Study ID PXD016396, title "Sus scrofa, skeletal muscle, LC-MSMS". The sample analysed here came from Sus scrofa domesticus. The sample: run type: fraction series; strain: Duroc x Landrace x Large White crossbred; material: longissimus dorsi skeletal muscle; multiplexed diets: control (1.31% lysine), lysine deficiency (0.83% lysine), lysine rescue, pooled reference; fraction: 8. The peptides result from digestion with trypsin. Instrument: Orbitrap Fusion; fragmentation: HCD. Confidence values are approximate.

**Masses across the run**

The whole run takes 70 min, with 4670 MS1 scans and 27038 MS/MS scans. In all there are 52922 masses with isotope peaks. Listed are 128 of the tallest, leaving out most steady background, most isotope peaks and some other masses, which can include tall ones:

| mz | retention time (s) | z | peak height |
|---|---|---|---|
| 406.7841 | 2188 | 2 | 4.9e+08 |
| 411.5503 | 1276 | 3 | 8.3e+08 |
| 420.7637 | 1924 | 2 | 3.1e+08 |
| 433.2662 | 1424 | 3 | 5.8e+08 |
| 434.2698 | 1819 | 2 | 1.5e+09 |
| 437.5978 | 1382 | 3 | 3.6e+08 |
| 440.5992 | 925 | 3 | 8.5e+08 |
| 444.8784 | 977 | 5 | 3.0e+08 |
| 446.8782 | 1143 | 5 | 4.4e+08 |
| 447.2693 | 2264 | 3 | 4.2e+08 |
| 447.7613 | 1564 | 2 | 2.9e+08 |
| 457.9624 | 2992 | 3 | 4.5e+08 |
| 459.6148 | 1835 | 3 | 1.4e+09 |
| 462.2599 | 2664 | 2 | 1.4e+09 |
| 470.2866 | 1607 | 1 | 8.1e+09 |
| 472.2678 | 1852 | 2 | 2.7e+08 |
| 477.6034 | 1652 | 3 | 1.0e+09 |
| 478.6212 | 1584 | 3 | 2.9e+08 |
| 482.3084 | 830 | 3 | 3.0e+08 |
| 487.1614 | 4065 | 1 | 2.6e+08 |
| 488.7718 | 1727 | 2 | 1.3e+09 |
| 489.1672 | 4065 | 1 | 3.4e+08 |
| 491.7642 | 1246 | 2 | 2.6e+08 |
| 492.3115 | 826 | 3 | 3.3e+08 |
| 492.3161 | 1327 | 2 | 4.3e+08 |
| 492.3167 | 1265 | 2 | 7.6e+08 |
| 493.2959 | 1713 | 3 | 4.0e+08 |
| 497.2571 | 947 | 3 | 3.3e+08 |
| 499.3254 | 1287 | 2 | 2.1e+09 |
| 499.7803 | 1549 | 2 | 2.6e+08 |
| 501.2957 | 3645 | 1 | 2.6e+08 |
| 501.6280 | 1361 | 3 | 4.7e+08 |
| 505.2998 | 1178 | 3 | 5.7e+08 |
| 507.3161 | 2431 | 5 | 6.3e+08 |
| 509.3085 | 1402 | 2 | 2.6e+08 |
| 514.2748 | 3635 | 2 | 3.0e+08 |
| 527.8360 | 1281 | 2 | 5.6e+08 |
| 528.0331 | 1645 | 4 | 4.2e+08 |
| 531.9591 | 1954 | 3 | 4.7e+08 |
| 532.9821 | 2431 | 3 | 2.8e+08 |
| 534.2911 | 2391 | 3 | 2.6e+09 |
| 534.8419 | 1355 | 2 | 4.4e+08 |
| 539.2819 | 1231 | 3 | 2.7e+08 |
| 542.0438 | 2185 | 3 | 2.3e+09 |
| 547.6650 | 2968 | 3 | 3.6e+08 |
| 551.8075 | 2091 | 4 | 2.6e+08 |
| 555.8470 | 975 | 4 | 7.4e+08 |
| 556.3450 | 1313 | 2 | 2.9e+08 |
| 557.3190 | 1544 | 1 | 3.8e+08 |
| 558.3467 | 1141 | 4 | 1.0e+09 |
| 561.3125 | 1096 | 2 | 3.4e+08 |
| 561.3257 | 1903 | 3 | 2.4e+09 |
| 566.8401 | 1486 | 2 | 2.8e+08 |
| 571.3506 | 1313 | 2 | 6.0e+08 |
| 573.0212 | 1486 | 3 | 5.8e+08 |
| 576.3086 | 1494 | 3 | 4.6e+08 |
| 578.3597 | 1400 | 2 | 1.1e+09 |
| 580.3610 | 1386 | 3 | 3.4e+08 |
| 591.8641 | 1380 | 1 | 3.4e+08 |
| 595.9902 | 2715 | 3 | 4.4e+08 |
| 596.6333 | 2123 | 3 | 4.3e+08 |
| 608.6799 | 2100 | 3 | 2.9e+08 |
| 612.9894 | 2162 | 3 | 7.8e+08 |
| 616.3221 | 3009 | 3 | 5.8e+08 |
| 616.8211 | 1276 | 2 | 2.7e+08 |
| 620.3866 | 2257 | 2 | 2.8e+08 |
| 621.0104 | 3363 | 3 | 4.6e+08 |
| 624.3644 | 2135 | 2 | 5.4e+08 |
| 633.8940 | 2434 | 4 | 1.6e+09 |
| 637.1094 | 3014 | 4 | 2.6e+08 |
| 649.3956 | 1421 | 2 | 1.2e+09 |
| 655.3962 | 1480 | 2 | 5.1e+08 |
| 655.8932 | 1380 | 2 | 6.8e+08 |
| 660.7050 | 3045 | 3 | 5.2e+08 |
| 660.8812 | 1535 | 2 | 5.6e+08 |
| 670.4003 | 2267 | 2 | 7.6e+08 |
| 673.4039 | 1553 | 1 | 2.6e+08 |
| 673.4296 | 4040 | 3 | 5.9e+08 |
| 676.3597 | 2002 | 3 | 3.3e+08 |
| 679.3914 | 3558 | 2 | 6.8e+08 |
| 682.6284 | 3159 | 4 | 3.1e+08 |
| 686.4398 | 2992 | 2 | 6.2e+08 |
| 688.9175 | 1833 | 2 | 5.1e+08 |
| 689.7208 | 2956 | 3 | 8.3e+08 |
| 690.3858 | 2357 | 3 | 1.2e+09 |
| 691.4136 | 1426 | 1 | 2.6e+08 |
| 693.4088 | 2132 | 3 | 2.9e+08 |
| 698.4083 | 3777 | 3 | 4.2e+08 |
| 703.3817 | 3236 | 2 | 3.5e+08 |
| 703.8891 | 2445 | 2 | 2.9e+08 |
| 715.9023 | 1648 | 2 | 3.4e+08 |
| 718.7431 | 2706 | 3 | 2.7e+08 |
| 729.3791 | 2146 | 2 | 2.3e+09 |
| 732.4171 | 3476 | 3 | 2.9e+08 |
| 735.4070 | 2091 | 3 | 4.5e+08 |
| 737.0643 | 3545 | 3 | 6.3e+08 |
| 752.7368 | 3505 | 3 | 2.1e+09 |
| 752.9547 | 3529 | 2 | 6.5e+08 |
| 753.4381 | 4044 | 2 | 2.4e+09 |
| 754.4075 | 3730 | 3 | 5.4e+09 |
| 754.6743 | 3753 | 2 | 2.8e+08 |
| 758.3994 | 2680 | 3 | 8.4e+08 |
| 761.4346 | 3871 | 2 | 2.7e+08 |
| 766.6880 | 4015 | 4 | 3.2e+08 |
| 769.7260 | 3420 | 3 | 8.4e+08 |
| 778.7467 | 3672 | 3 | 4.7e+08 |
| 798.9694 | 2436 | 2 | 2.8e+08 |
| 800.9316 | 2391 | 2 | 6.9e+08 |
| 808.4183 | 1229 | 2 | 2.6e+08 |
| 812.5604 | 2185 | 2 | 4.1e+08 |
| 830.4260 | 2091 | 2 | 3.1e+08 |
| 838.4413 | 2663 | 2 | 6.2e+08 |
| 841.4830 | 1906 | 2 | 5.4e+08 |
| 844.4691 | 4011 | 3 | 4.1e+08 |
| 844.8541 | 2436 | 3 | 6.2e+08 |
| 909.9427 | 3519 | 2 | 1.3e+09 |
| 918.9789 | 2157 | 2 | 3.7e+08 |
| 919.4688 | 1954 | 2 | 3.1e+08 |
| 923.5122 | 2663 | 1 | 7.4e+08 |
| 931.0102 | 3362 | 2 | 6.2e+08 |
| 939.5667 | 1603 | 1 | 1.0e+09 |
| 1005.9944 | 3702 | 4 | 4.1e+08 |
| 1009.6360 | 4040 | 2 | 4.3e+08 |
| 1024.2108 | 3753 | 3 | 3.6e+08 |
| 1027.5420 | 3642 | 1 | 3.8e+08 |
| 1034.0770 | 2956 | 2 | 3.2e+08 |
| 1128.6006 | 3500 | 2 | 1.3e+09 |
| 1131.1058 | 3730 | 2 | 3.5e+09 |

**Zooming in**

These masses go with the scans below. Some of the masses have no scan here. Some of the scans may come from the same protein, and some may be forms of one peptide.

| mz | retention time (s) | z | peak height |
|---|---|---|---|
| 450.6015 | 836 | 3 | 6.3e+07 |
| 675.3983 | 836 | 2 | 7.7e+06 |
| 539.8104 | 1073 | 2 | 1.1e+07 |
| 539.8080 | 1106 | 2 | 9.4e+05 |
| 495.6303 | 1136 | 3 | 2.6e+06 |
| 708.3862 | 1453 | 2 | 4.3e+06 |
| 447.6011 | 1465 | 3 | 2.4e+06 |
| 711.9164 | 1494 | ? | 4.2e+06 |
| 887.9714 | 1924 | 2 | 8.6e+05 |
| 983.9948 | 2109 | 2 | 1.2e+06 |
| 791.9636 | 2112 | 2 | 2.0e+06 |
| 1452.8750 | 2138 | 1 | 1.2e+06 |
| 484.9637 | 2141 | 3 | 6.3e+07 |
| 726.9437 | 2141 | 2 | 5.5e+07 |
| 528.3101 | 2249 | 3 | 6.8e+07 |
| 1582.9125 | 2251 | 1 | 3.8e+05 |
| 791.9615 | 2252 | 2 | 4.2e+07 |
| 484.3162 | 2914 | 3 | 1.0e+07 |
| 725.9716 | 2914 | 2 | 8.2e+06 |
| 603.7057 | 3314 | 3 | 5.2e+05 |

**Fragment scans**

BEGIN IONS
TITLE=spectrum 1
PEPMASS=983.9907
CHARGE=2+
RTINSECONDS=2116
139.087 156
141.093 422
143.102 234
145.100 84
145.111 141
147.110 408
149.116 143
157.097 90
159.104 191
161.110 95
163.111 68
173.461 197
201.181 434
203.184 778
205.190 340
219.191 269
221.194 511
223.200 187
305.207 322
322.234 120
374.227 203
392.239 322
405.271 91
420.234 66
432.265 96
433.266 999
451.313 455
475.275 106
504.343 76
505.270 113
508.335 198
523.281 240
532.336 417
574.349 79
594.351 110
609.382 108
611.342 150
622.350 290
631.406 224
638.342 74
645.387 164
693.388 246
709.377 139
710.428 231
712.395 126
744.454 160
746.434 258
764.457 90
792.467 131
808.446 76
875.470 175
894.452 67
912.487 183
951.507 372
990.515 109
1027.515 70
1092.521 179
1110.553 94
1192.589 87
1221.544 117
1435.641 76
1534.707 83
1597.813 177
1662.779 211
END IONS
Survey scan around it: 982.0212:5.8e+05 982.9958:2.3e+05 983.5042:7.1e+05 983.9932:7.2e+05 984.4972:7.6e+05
Candidate peptides: {"[iTRAQ8plex]-QVVDC[Carbamidomethyl]GEYTC[Carbamidomethyl]K[iTRAQ8plex]": 0.99}
Explained peaks:
a1: 405.271
b1: 433.266
y1: 451.313
a2: 504.343
b2: 532.336
y2: 611.342
b3: 631.406
y3: 712.395
b4: 746.434
y4: 875.470
b7: 1092.521
y7: 1221.544
y9: 1435.641
y10: 1534.707

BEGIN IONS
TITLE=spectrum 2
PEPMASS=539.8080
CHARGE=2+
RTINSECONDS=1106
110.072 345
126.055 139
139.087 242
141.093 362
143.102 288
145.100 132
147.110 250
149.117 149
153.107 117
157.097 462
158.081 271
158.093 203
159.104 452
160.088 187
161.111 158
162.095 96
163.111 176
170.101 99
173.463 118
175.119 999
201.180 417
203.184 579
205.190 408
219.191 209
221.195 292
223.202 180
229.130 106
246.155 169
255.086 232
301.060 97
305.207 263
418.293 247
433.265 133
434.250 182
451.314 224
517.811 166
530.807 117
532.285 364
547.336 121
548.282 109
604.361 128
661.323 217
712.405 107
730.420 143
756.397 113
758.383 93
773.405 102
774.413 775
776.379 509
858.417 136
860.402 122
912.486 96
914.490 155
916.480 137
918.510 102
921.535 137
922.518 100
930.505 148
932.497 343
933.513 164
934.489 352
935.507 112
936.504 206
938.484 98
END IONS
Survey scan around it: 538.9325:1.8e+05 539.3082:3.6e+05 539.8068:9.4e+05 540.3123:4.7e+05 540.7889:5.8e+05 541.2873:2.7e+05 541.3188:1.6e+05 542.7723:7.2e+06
Candidate peptides: {"[iTRAQ8plex]-LEGQTAR": 0.95}
Explained peaks:
y1-NH3: 158.093
y1: 175.119
y2-NH3: 229.130
y2: 246.155
b1: 418.293
p-H2O++: 530.807
y5: 532.285
b2: 547.336
b3: 604.361
y6: 661.323

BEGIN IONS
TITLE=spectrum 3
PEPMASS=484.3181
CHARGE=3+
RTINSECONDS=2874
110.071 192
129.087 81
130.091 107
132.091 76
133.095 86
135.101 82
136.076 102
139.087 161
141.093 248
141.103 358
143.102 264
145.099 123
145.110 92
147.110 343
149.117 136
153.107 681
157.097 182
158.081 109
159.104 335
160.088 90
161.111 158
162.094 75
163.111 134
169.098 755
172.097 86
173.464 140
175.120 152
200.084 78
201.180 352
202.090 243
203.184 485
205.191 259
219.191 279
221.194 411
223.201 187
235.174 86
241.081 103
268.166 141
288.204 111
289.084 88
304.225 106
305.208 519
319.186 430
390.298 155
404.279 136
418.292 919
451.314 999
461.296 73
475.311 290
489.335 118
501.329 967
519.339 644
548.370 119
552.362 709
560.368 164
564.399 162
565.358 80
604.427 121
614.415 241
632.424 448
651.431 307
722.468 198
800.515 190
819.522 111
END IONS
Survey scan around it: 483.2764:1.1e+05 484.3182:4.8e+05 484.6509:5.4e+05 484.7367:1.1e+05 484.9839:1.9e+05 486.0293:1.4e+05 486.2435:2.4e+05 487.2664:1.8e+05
Candidate peptides: {"[iTRAQ8plex]-LTIPAVTK[iTRAQ8plex]": 0.99}
Explained peaks:
internal PAV: 268.166
intact tag: 305.208
a1: 390.298
b1: 418.292
y1: 451.314
b2-H2O: 501.329
b2: 519.339
y2: 552.362
a3: 604.427
b3-H2O: 614.415
b3: 632.424
y3: 651.431
y4: 722.468
b5: 800.515
y5: 819.522

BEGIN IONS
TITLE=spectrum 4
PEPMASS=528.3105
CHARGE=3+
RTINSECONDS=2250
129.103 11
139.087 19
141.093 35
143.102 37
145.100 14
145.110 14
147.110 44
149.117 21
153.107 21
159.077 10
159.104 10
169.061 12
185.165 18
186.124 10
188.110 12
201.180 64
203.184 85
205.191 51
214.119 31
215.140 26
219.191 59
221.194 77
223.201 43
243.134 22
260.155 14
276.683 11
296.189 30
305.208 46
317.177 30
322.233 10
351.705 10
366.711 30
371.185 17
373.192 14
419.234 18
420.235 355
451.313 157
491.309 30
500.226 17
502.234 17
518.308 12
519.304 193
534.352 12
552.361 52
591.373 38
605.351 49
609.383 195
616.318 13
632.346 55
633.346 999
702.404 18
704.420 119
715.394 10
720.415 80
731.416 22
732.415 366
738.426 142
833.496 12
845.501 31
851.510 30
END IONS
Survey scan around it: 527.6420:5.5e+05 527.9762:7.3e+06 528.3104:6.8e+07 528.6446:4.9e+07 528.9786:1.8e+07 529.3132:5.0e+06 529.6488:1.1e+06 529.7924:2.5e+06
Candidate peptides: {"[iTRAQ8plex]-DVNVIEGTK[iTRAQ8plex]": 0.99}
Explained peaks:
internal GT: 159.077
internal VN-CO: 186.124
internal VN: 214.119
internal IE: 243.134
y2++: 276.683
y3-H2O++: 296.189
intact tag: 305.208
b1: 420.235
y1: 451.313
a2: 491.309
b2: 519.304
y2-H2O: 534.352
y2: 552.361
y3-H2O: 591.373
a3: 605.351
y3: 609.383
b3-NH3: 616.318
b3: 633.346
a4: 704.420
b4-NH3: 715.394
y4-H2O: 720.415
b4: 732.415
y4: 738.426
y5-H2O: 833.496
b5: 845.501
y5: 851.510

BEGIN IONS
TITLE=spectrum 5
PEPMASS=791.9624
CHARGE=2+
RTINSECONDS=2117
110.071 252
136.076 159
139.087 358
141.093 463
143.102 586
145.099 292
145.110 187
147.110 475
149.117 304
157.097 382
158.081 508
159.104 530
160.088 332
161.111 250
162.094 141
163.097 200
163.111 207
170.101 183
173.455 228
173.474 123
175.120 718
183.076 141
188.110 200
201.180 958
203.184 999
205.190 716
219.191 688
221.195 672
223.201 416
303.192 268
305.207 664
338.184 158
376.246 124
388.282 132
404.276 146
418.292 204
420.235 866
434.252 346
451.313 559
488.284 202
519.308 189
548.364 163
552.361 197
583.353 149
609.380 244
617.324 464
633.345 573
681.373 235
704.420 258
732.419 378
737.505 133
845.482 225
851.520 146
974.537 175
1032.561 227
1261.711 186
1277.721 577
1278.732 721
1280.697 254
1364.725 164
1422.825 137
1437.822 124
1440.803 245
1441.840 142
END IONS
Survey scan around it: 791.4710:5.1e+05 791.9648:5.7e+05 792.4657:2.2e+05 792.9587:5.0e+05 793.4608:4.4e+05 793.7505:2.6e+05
Same neutral mass as scan 4, in a different charge state, but 2 min earlier. Shared peaks include that scan's b1, b2, b3, b4, y1, y2 and y3.
Candidate peptides: {"[iTRAQ8plex]-DVNVIEGTK[iTRAQ8plex]": 0.99}
Explained peaks:
intact tag: 305.207
b1: 420.235
y1: 451.313
b2: 519.308
y2: 552.361
y3: 609.380
b3: 633.345
a4: 704.420
b4: 732.419
b6: 974.537

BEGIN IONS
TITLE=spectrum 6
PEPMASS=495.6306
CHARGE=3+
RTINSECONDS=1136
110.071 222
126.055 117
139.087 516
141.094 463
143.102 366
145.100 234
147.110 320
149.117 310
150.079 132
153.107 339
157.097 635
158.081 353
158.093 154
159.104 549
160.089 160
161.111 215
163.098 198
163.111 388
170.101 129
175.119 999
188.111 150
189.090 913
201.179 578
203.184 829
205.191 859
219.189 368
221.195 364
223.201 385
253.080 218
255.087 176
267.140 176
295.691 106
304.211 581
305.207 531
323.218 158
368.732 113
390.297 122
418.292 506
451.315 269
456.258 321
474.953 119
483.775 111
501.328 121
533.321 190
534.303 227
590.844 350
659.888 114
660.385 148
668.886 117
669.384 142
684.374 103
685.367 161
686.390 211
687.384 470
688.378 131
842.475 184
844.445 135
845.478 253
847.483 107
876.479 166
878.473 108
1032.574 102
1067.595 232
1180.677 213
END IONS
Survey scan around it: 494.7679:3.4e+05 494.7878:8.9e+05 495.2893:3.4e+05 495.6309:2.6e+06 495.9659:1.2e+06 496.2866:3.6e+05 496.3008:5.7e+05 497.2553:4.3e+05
Candidate peptides: {"[iTRAQ8plex]-ITTEEK[iTRAQ8plex]R": 0.99}
Explained peaks:
y1-NH3: 158.093
y1: 175.119
y2++: 304.211
y3++: 368.732
a1: 390.297
b1: 418.292
y5++: 483.775
b2-H2O: 501.328
y6++: 534.303
y4-H2O: 847.483
b5: 878.473
y6: 1067.595

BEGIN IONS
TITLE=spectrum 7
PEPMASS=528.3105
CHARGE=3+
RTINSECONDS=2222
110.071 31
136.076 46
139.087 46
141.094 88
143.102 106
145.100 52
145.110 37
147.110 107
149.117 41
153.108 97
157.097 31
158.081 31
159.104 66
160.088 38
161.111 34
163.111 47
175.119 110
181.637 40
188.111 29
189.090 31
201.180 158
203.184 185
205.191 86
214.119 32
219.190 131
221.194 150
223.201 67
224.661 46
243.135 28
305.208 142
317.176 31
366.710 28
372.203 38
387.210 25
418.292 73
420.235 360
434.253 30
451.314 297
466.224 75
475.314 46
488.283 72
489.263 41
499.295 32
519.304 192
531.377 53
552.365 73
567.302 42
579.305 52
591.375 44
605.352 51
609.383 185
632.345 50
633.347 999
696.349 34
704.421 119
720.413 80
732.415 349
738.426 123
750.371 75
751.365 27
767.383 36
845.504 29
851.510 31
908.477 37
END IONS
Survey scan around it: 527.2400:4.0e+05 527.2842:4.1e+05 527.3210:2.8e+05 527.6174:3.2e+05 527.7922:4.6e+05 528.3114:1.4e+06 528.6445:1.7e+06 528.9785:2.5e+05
Same precursor as scan 4 and at about the same time. Shared peaks include scan 4's b3, b4, b5, y1, y2, y3, y4 and y5.
Candidate peptides: {"[iTRAQ8plex]-DVNVIEGTK[iTRAQ8plex]": 0.99}
Explained peaks:
internal VN: 214.119
internal IE: 243.135
b1: 420.235
y1: 451.314
b2: 519.304
y2: 552.365
y3-H2O: 591.375
a3: 605.352
y3: 609.383
b3: 633.347
a4: 704.421
y4-H2O: 720.413
b4: 732.415
y4: 738.426
b5: 845.504
y5: 851.510

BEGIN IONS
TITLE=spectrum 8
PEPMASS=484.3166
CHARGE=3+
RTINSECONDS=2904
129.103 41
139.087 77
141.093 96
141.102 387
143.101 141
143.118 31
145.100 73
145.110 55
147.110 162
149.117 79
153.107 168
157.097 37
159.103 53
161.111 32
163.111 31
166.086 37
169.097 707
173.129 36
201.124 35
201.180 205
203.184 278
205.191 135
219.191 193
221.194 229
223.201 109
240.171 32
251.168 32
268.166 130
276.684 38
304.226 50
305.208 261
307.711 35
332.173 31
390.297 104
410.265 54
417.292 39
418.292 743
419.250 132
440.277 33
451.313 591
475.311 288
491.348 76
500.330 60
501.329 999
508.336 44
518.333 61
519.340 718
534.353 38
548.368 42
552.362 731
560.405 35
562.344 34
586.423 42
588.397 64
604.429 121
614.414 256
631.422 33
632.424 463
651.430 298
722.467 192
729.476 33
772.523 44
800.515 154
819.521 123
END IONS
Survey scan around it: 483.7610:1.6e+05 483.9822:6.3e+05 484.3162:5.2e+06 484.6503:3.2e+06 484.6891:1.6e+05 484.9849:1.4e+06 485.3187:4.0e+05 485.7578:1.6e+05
Same precursor as scan 3 and at about the same time. The peaks in common include scan 3's b2, b3, b5, y1, y2, y3, y4 and y5.
Candidate peptides: {"[iTRAQ8plex]-LTIPAVTK[iTRAQ8plex]": 0.99}
Explained peaks:
internal PA-CO: 141.102
internal PA: 169.097
internal PAV: 268.166
y2++: 276.684
a1: 390.297
y5++: 410.265
b1: 418.292
y1: 451.313
a2: 491.348
b2-H2O: 501.329
b2: 519.340
y2-H2O: 534.353
y2: 552.362
a3: 604.429
b3-H2O: 614.414
b3: 632.424
y3: 651.430
y4: 722.467
b4: 729.476
a5: 772.523
b5: 800.515
y5: 819.521

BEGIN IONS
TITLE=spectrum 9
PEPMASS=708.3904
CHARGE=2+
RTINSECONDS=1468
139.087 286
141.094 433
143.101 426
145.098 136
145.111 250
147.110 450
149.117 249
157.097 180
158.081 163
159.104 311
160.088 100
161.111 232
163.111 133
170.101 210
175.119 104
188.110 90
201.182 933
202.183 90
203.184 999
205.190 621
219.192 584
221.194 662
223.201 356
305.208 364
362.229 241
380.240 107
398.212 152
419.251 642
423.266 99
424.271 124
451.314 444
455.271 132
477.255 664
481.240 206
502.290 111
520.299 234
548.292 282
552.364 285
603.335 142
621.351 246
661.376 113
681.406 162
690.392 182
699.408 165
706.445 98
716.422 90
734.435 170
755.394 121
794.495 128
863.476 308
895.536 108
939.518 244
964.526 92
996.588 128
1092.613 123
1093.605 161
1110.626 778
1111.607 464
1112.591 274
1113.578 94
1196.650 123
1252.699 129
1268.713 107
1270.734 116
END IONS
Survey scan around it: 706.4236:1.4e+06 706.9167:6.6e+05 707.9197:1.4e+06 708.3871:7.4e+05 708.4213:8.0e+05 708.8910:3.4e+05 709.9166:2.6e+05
Candidate peptides: {"[iTRAQ8plex]-GN[Deamidated]AIC[Carbamidomethyl]SGK[iTRAQ8plex]": 0.60, "something unlisted": 0.40}
Explained peaks:
intact tag: 305.208
b1: 362.229
y1: 451.314
b2: 477.255
a3: 520.299
b3: 548.292
b4: 661.376
y4: 755.394
y6: 939.518

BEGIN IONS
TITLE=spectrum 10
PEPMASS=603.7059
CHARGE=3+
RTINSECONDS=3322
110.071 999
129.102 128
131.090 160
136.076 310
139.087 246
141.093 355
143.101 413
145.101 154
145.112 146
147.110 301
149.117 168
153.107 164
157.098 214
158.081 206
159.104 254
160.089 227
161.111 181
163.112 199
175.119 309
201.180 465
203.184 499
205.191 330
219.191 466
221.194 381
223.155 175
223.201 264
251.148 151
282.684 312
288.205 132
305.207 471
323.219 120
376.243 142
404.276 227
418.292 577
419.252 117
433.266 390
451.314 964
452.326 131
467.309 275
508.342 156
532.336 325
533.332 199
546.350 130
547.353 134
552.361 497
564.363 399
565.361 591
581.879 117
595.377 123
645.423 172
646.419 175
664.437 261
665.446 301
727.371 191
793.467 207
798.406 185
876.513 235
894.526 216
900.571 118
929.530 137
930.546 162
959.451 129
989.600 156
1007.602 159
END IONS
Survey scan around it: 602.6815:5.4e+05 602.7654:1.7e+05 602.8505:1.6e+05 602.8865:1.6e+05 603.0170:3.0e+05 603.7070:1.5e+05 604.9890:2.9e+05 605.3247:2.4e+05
Candidate peptides: {"[iTRAQ8plex]-LFVETLHITK[iTRAQ8plex]": 0.99}
Explained peaks:
immonium H: 110.071
b1: 418.292
y1: 451.314
b2-H2O: 547.353
y2: 552.361
b2: 565.361
b3-H2O: 646.419
b3: 664.437
y3: 665.446
b4: 793.467
b5-H2O: 876.513
b5: 894.526
b6-H2O: 989.600
b6: 1007.602

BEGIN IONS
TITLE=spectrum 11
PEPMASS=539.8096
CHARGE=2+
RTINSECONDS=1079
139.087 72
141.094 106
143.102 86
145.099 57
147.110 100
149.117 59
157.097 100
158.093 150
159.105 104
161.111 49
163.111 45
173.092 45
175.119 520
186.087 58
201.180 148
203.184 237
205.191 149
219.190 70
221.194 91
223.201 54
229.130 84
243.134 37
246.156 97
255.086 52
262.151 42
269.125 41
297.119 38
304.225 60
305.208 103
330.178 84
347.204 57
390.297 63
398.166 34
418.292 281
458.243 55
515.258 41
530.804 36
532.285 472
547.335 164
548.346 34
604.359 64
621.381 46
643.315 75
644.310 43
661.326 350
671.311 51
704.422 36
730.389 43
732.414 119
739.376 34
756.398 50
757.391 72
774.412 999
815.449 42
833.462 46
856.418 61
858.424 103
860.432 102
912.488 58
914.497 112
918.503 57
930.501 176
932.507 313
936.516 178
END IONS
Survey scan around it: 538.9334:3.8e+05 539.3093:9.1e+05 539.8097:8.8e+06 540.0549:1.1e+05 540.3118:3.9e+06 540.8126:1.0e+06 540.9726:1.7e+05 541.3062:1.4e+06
The same precursor as scan 2 and at about the same time. The peaks in common include scan 2's b1, b2, b3, y1, y2, y5 and y6.
Candidate peptides: {"[iTRAQ8plex]-LEGQTAR": 0.99}
Explained peaks:
y1-NH3: 158.093
y1: 175.119
y2-NH3: 229.130
y2: 246.156
y3-NH3: 330.178
y3: 347.204
a1: 390.297
b1: 418.292
y4-NH3: 458.243
y5-NH3: 515.258
p-H2O++: 530.804
y5: 532.285
b2: 547.335
b3: 604.359
y6-H2O: 643.315
y6-NH3: 644.310
y6: 661.326
a4: 704.422
b4: 732.414
b5-H2O: 815.449
b5: 833.462

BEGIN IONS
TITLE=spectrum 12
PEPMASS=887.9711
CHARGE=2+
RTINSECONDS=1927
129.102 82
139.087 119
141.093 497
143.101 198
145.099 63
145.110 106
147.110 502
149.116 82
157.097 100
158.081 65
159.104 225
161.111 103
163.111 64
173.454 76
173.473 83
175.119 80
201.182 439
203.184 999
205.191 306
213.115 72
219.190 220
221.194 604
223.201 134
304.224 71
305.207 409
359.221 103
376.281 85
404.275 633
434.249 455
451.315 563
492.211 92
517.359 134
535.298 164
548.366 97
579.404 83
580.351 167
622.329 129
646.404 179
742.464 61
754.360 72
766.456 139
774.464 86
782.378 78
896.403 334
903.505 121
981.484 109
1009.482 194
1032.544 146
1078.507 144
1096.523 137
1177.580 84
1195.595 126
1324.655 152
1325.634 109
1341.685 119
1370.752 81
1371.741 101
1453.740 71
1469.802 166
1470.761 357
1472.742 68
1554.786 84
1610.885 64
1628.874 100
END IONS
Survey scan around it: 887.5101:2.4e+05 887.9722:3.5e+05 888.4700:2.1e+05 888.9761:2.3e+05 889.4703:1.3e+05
Candidate peptides: {"[iTRAQ8plex]-ETSC[Carbamidomethyl]NLSVEK[iTRAQ8plex]": 0.99}
Explained peaks:
b1: 434.249
y1: 451.315
b2: 535.298
y2: 580.351
b3: 622.329
y4: 766.456
b5: 896.403
a6: 981.484
b6: 1009.482
b7-H2O: 1078.507
b7: 1096.523
b8-H2O: 1177.580
b8: 1195.595
y9-NH3: 1324.655
y9: 1341.685

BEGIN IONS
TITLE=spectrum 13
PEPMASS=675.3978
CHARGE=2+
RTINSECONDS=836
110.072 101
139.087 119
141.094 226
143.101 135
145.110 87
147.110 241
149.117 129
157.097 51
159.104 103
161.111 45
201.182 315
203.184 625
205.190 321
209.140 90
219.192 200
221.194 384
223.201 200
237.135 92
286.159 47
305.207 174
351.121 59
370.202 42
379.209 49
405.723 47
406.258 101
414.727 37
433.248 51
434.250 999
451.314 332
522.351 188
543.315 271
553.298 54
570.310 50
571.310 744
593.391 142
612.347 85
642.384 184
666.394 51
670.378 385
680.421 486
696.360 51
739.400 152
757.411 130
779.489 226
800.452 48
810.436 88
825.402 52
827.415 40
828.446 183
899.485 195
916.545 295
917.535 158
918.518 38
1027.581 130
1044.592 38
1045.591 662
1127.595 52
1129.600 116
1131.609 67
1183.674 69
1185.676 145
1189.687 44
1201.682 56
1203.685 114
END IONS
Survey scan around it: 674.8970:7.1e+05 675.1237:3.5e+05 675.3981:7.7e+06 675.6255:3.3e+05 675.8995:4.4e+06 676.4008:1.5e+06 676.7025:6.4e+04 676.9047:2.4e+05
Candidate peptides: {"[iTRAQ8plex]-EHVSAAK[iTRAQ8plex]": 0.99}
Explained peaks:
immonium H: 110.072
internal HV-CO: 209.140
internal HV: 237.135
b4-H2O++: 370.202
b4++: 379.209
b5-H2O++: 405.723
a1: 406.258
b5++: 414.727
b1: 434.250
y1: 451.314
y2: 522.351
a2: 543.315
b2-H2O: 553.298
b2: 571.310
y3: 593.391
a3: 642.384
p-H2O++: 666.394
b3: 670.378
y4: 680.421
b4-H2O: 739.400
b4: 757.411
y5: 779.489
a5: 800.452
b5-H2O: 810.436
b5: 828.446
b6: 899.485
y6: 916.545

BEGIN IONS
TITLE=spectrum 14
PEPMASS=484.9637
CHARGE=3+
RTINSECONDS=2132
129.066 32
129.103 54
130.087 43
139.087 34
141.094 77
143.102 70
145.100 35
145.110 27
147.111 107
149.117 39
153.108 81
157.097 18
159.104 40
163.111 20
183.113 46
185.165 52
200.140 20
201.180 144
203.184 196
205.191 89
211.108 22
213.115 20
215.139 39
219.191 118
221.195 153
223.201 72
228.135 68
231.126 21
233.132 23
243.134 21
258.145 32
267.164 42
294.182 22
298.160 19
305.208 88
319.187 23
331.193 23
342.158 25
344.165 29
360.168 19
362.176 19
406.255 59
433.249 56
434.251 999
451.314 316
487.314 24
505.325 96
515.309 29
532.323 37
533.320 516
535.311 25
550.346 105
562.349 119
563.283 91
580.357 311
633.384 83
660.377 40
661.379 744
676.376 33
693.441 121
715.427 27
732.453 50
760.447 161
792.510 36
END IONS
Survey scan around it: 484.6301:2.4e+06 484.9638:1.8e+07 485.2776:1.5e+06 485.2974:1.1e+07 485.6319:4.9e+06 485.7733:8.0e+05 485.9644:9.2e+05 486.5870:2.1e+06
Candidate peptides: {"[iTRAQ8plex]-EVQVIEK[iTRAQ8plex]": 0.99}
Explained peaks:
internal VQ-CO: 200.140
internal IE-CO: 215.139
internal VQ: 228.135
internal IE: 243.134
a1: 406.255
b1: 434.251
y1: 451.314
a2: 505.325
b2-H2O: 515.309
b2: 533.320
y2-H2O: 562.349
y2: 580.357
a3: 633.384
b3: 661.379
y3: 693.441
a4: 732.453
b4: 760.447
y4: 792.510

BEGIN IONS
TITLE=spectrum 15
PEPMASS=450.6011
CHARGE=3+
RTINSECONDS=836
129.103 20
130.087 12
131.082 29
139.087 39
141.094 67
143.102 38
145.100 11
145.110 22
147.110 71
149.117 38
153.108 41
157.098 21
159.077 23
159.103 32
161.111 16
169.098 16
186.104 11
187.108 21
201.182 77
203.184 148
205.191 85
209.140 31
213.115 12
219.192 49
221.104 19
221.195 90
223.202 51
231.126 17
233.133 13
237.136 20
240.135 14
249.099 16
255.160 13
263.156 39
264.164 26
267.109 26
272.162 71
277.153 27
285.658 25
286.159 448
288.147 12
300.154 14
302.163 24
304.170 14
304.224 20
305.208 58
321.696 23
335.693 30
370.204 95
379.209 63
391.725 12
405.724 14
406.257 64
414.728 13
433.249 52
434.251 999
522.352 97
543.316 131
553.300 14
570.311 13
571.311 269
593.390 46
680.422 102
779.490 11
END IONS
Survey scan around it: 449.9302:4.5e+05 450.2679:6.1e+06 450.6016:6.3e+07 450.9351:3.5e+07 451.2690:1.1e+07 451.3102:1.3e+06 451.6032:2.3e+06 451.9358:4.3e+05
Same neutral mass as scan 13, at another charge and at about the same time. Shared peaks include that scan's b1, b2, b4++, b5++, y2, y3, y4 and y5.
Candidate peptides: {"[iTRAQ8plex]-EHVSAAK[iTRAQ8plex]": 0.95}
Explained peaks:
internal SA-CO: 131.082
internal SA: 159.077
internal VS-H2O: 169.098
internal VS: 187.108
b2-H2O++: 277.153
b2++: 286.159
b3++: 335.693
b4-H2O++: 370.204
b4++: 379.209
b5-H2O++: 405.724
a1: 406.257
b5++: 414.728
b1: 434.251
y2: 522.352
a2: 543.316
b2-H2O: 553.300
b2: 571.311
y3: 593.390
y4: 680.422
y5: 779.490

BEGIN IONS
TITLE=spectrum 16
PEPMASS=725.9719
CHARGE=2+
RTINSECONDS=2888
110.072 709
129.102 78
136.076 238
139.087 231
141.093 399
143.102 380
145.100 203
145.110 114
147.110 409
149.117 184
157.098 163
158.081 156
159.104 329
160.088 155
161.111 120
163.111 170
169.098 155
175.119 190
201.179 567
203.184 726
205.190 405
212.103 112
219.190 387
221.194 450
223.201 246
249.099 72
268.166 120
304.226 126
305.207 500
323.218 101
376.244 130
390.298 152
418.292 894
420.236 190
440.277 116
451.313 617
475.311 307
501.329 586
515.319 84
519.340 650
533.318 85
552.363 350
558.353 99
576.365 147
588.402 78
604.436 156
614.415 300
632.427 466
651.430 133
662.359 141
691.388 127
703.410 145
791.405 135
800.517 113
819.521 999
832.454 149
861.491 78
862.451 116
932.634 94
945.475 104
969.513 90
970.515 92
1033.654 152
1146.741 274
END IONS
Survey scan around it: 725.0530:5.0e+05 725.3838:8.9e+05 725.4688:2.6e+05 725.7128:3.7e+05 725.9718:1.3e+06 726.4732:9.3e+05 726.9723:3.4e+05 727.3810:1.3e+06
The same neutral mass as scan 8, at another charge and at about the same time. Recurring here: scan 8's b1, b2, b3, b5, y1, y2, y3 and y5.
Candidate peptides: {"[iTRAQ8plex]-LTIPAVTK[iTRAQ8plex]": 0.99}
Explained peaks:
internal PAV: 268.166
a1: 390.298
b1: 418.292
y1: 451.313
b2-H2O: 501.329
b2: 519.340
y2: 552.363
a3: 604.436
b3-H2O: 614.415
b3: 632.427
y3: 651.430
b5: 800.517
y5: 819.521
y7: 1033.654

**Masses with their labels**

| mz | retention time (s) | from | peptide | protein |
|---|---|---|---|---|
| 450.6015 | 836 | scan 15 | [iTRAQ8plex]-EHVSAAK[iTRAQ8plex] | a variant or close relative of Titin (A0A480SN35) |
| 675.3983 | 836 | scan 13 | [iTRAQ8plex]-EHVSAAK[iTRAQ8plex] | a variant or close relative of Titin (A0A480SN35) |
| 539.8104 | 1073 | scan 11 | [iTRAQ8plex]-LEGQTAR | a variant or close relative of Titin (A0A480SN35) |
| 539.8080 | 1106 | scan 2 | [iTRAQ8plex]-LEGQTAR | a variant or close relative of Titin (A0A480SN35) |
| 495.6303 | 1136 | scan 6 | [iTRAQ8plex]-ITTEEK[iTRAQ8plex]R | a variant or close relative of Titin (A0A480SN35) |
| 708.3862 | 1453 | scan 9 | [iTRAQ8plex]-GN[Deamidated]AIC[Carbamidomethyl]SGK[iTRAQ8plex] (uncertain) | a variant or close relative of Titin (A0A480SN35), if the peptide is right |
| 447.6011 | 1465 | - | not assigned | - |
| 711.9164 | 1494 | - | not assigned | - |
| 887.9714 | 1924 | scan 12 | [iTRAQ8plex]-ETSC[Carbamidomethyl]NLSVEK[iTRAQ8plex] | a variant or close relative of Titin (A0A480SN35) |
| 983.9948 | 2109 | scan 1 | [iTRAQ8plex]-QVVDC[Carbamidomethyl]GEYTC[Carbamidomethyl]K[iTRAQ8plex] | a variant or close relative of Titin (A0A480SN35) |
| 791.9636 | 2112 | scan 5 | [iTRAQ8plex]-DVNVIEGTK[iTRAQ8plex] | a variant or close relative of Titin (A0A480SN35) |
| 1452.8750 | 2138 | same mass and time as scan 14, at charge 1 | [iTRAQ8plex]-EVQVIEK[iTRAQ8plex] | a variant or close relative of Titin (A0A480SN35) |
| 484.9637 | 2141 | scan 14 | [iTRAQ8plex]-EVQVIEK[iTRAQ8plex] | a variant or close relative of Titin (A0A480SN35) |
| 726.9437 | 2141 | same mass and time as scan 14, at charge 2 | [iTRAQ8plex]-EVQVIEK[iTRAQ8plex] | a variant or close relative of Titin (A0A480SN35) |
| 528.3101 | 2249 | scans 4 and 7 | [iTRAQ8plex]-DVNVIEGTK[iTRAQ8plex] | a variant or close relative of Titin (A0A480SN35) |
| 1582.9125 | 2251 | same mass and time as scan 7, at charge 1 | [iTRAQ8plex]-DVNVIEGTK[iTRAQ8plex] | a variant or close relative of Titin (A0A480SN35) |
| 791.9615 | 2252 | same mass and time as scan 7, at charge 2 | [iTRAQ8plex]-DVNVIEGTK[iTRAQ8plex] | a variant or close relative of Titin (A0A480SN35) |
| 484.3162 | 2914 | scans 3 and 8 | [iTRAQ8plex]-LTIPAVTK[iTRAQ8plex] | a variant or close relative of Titin (A0A480SN35) |
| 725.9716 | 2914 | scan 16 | [iTRAQ8plex]-LTIPAVTK[iTRAQ8plex] | a variant or close relative of Titin (A0A480SN35) |
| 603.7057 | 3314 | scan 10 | [iTRAQ8plex]-LFVETLHITK[iTRAQ8plex] | a variant or close relative of Titin (A0A480SN35) |

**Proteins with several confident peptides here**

- Scans 1, 2, 3, 4, 5, 6, 7, 8, 10, 11, 12, 13, 14, 15 and 16: 9 peptides of Titin (A0A480SN35) or of its close relatives. Scan 9 may belong here too.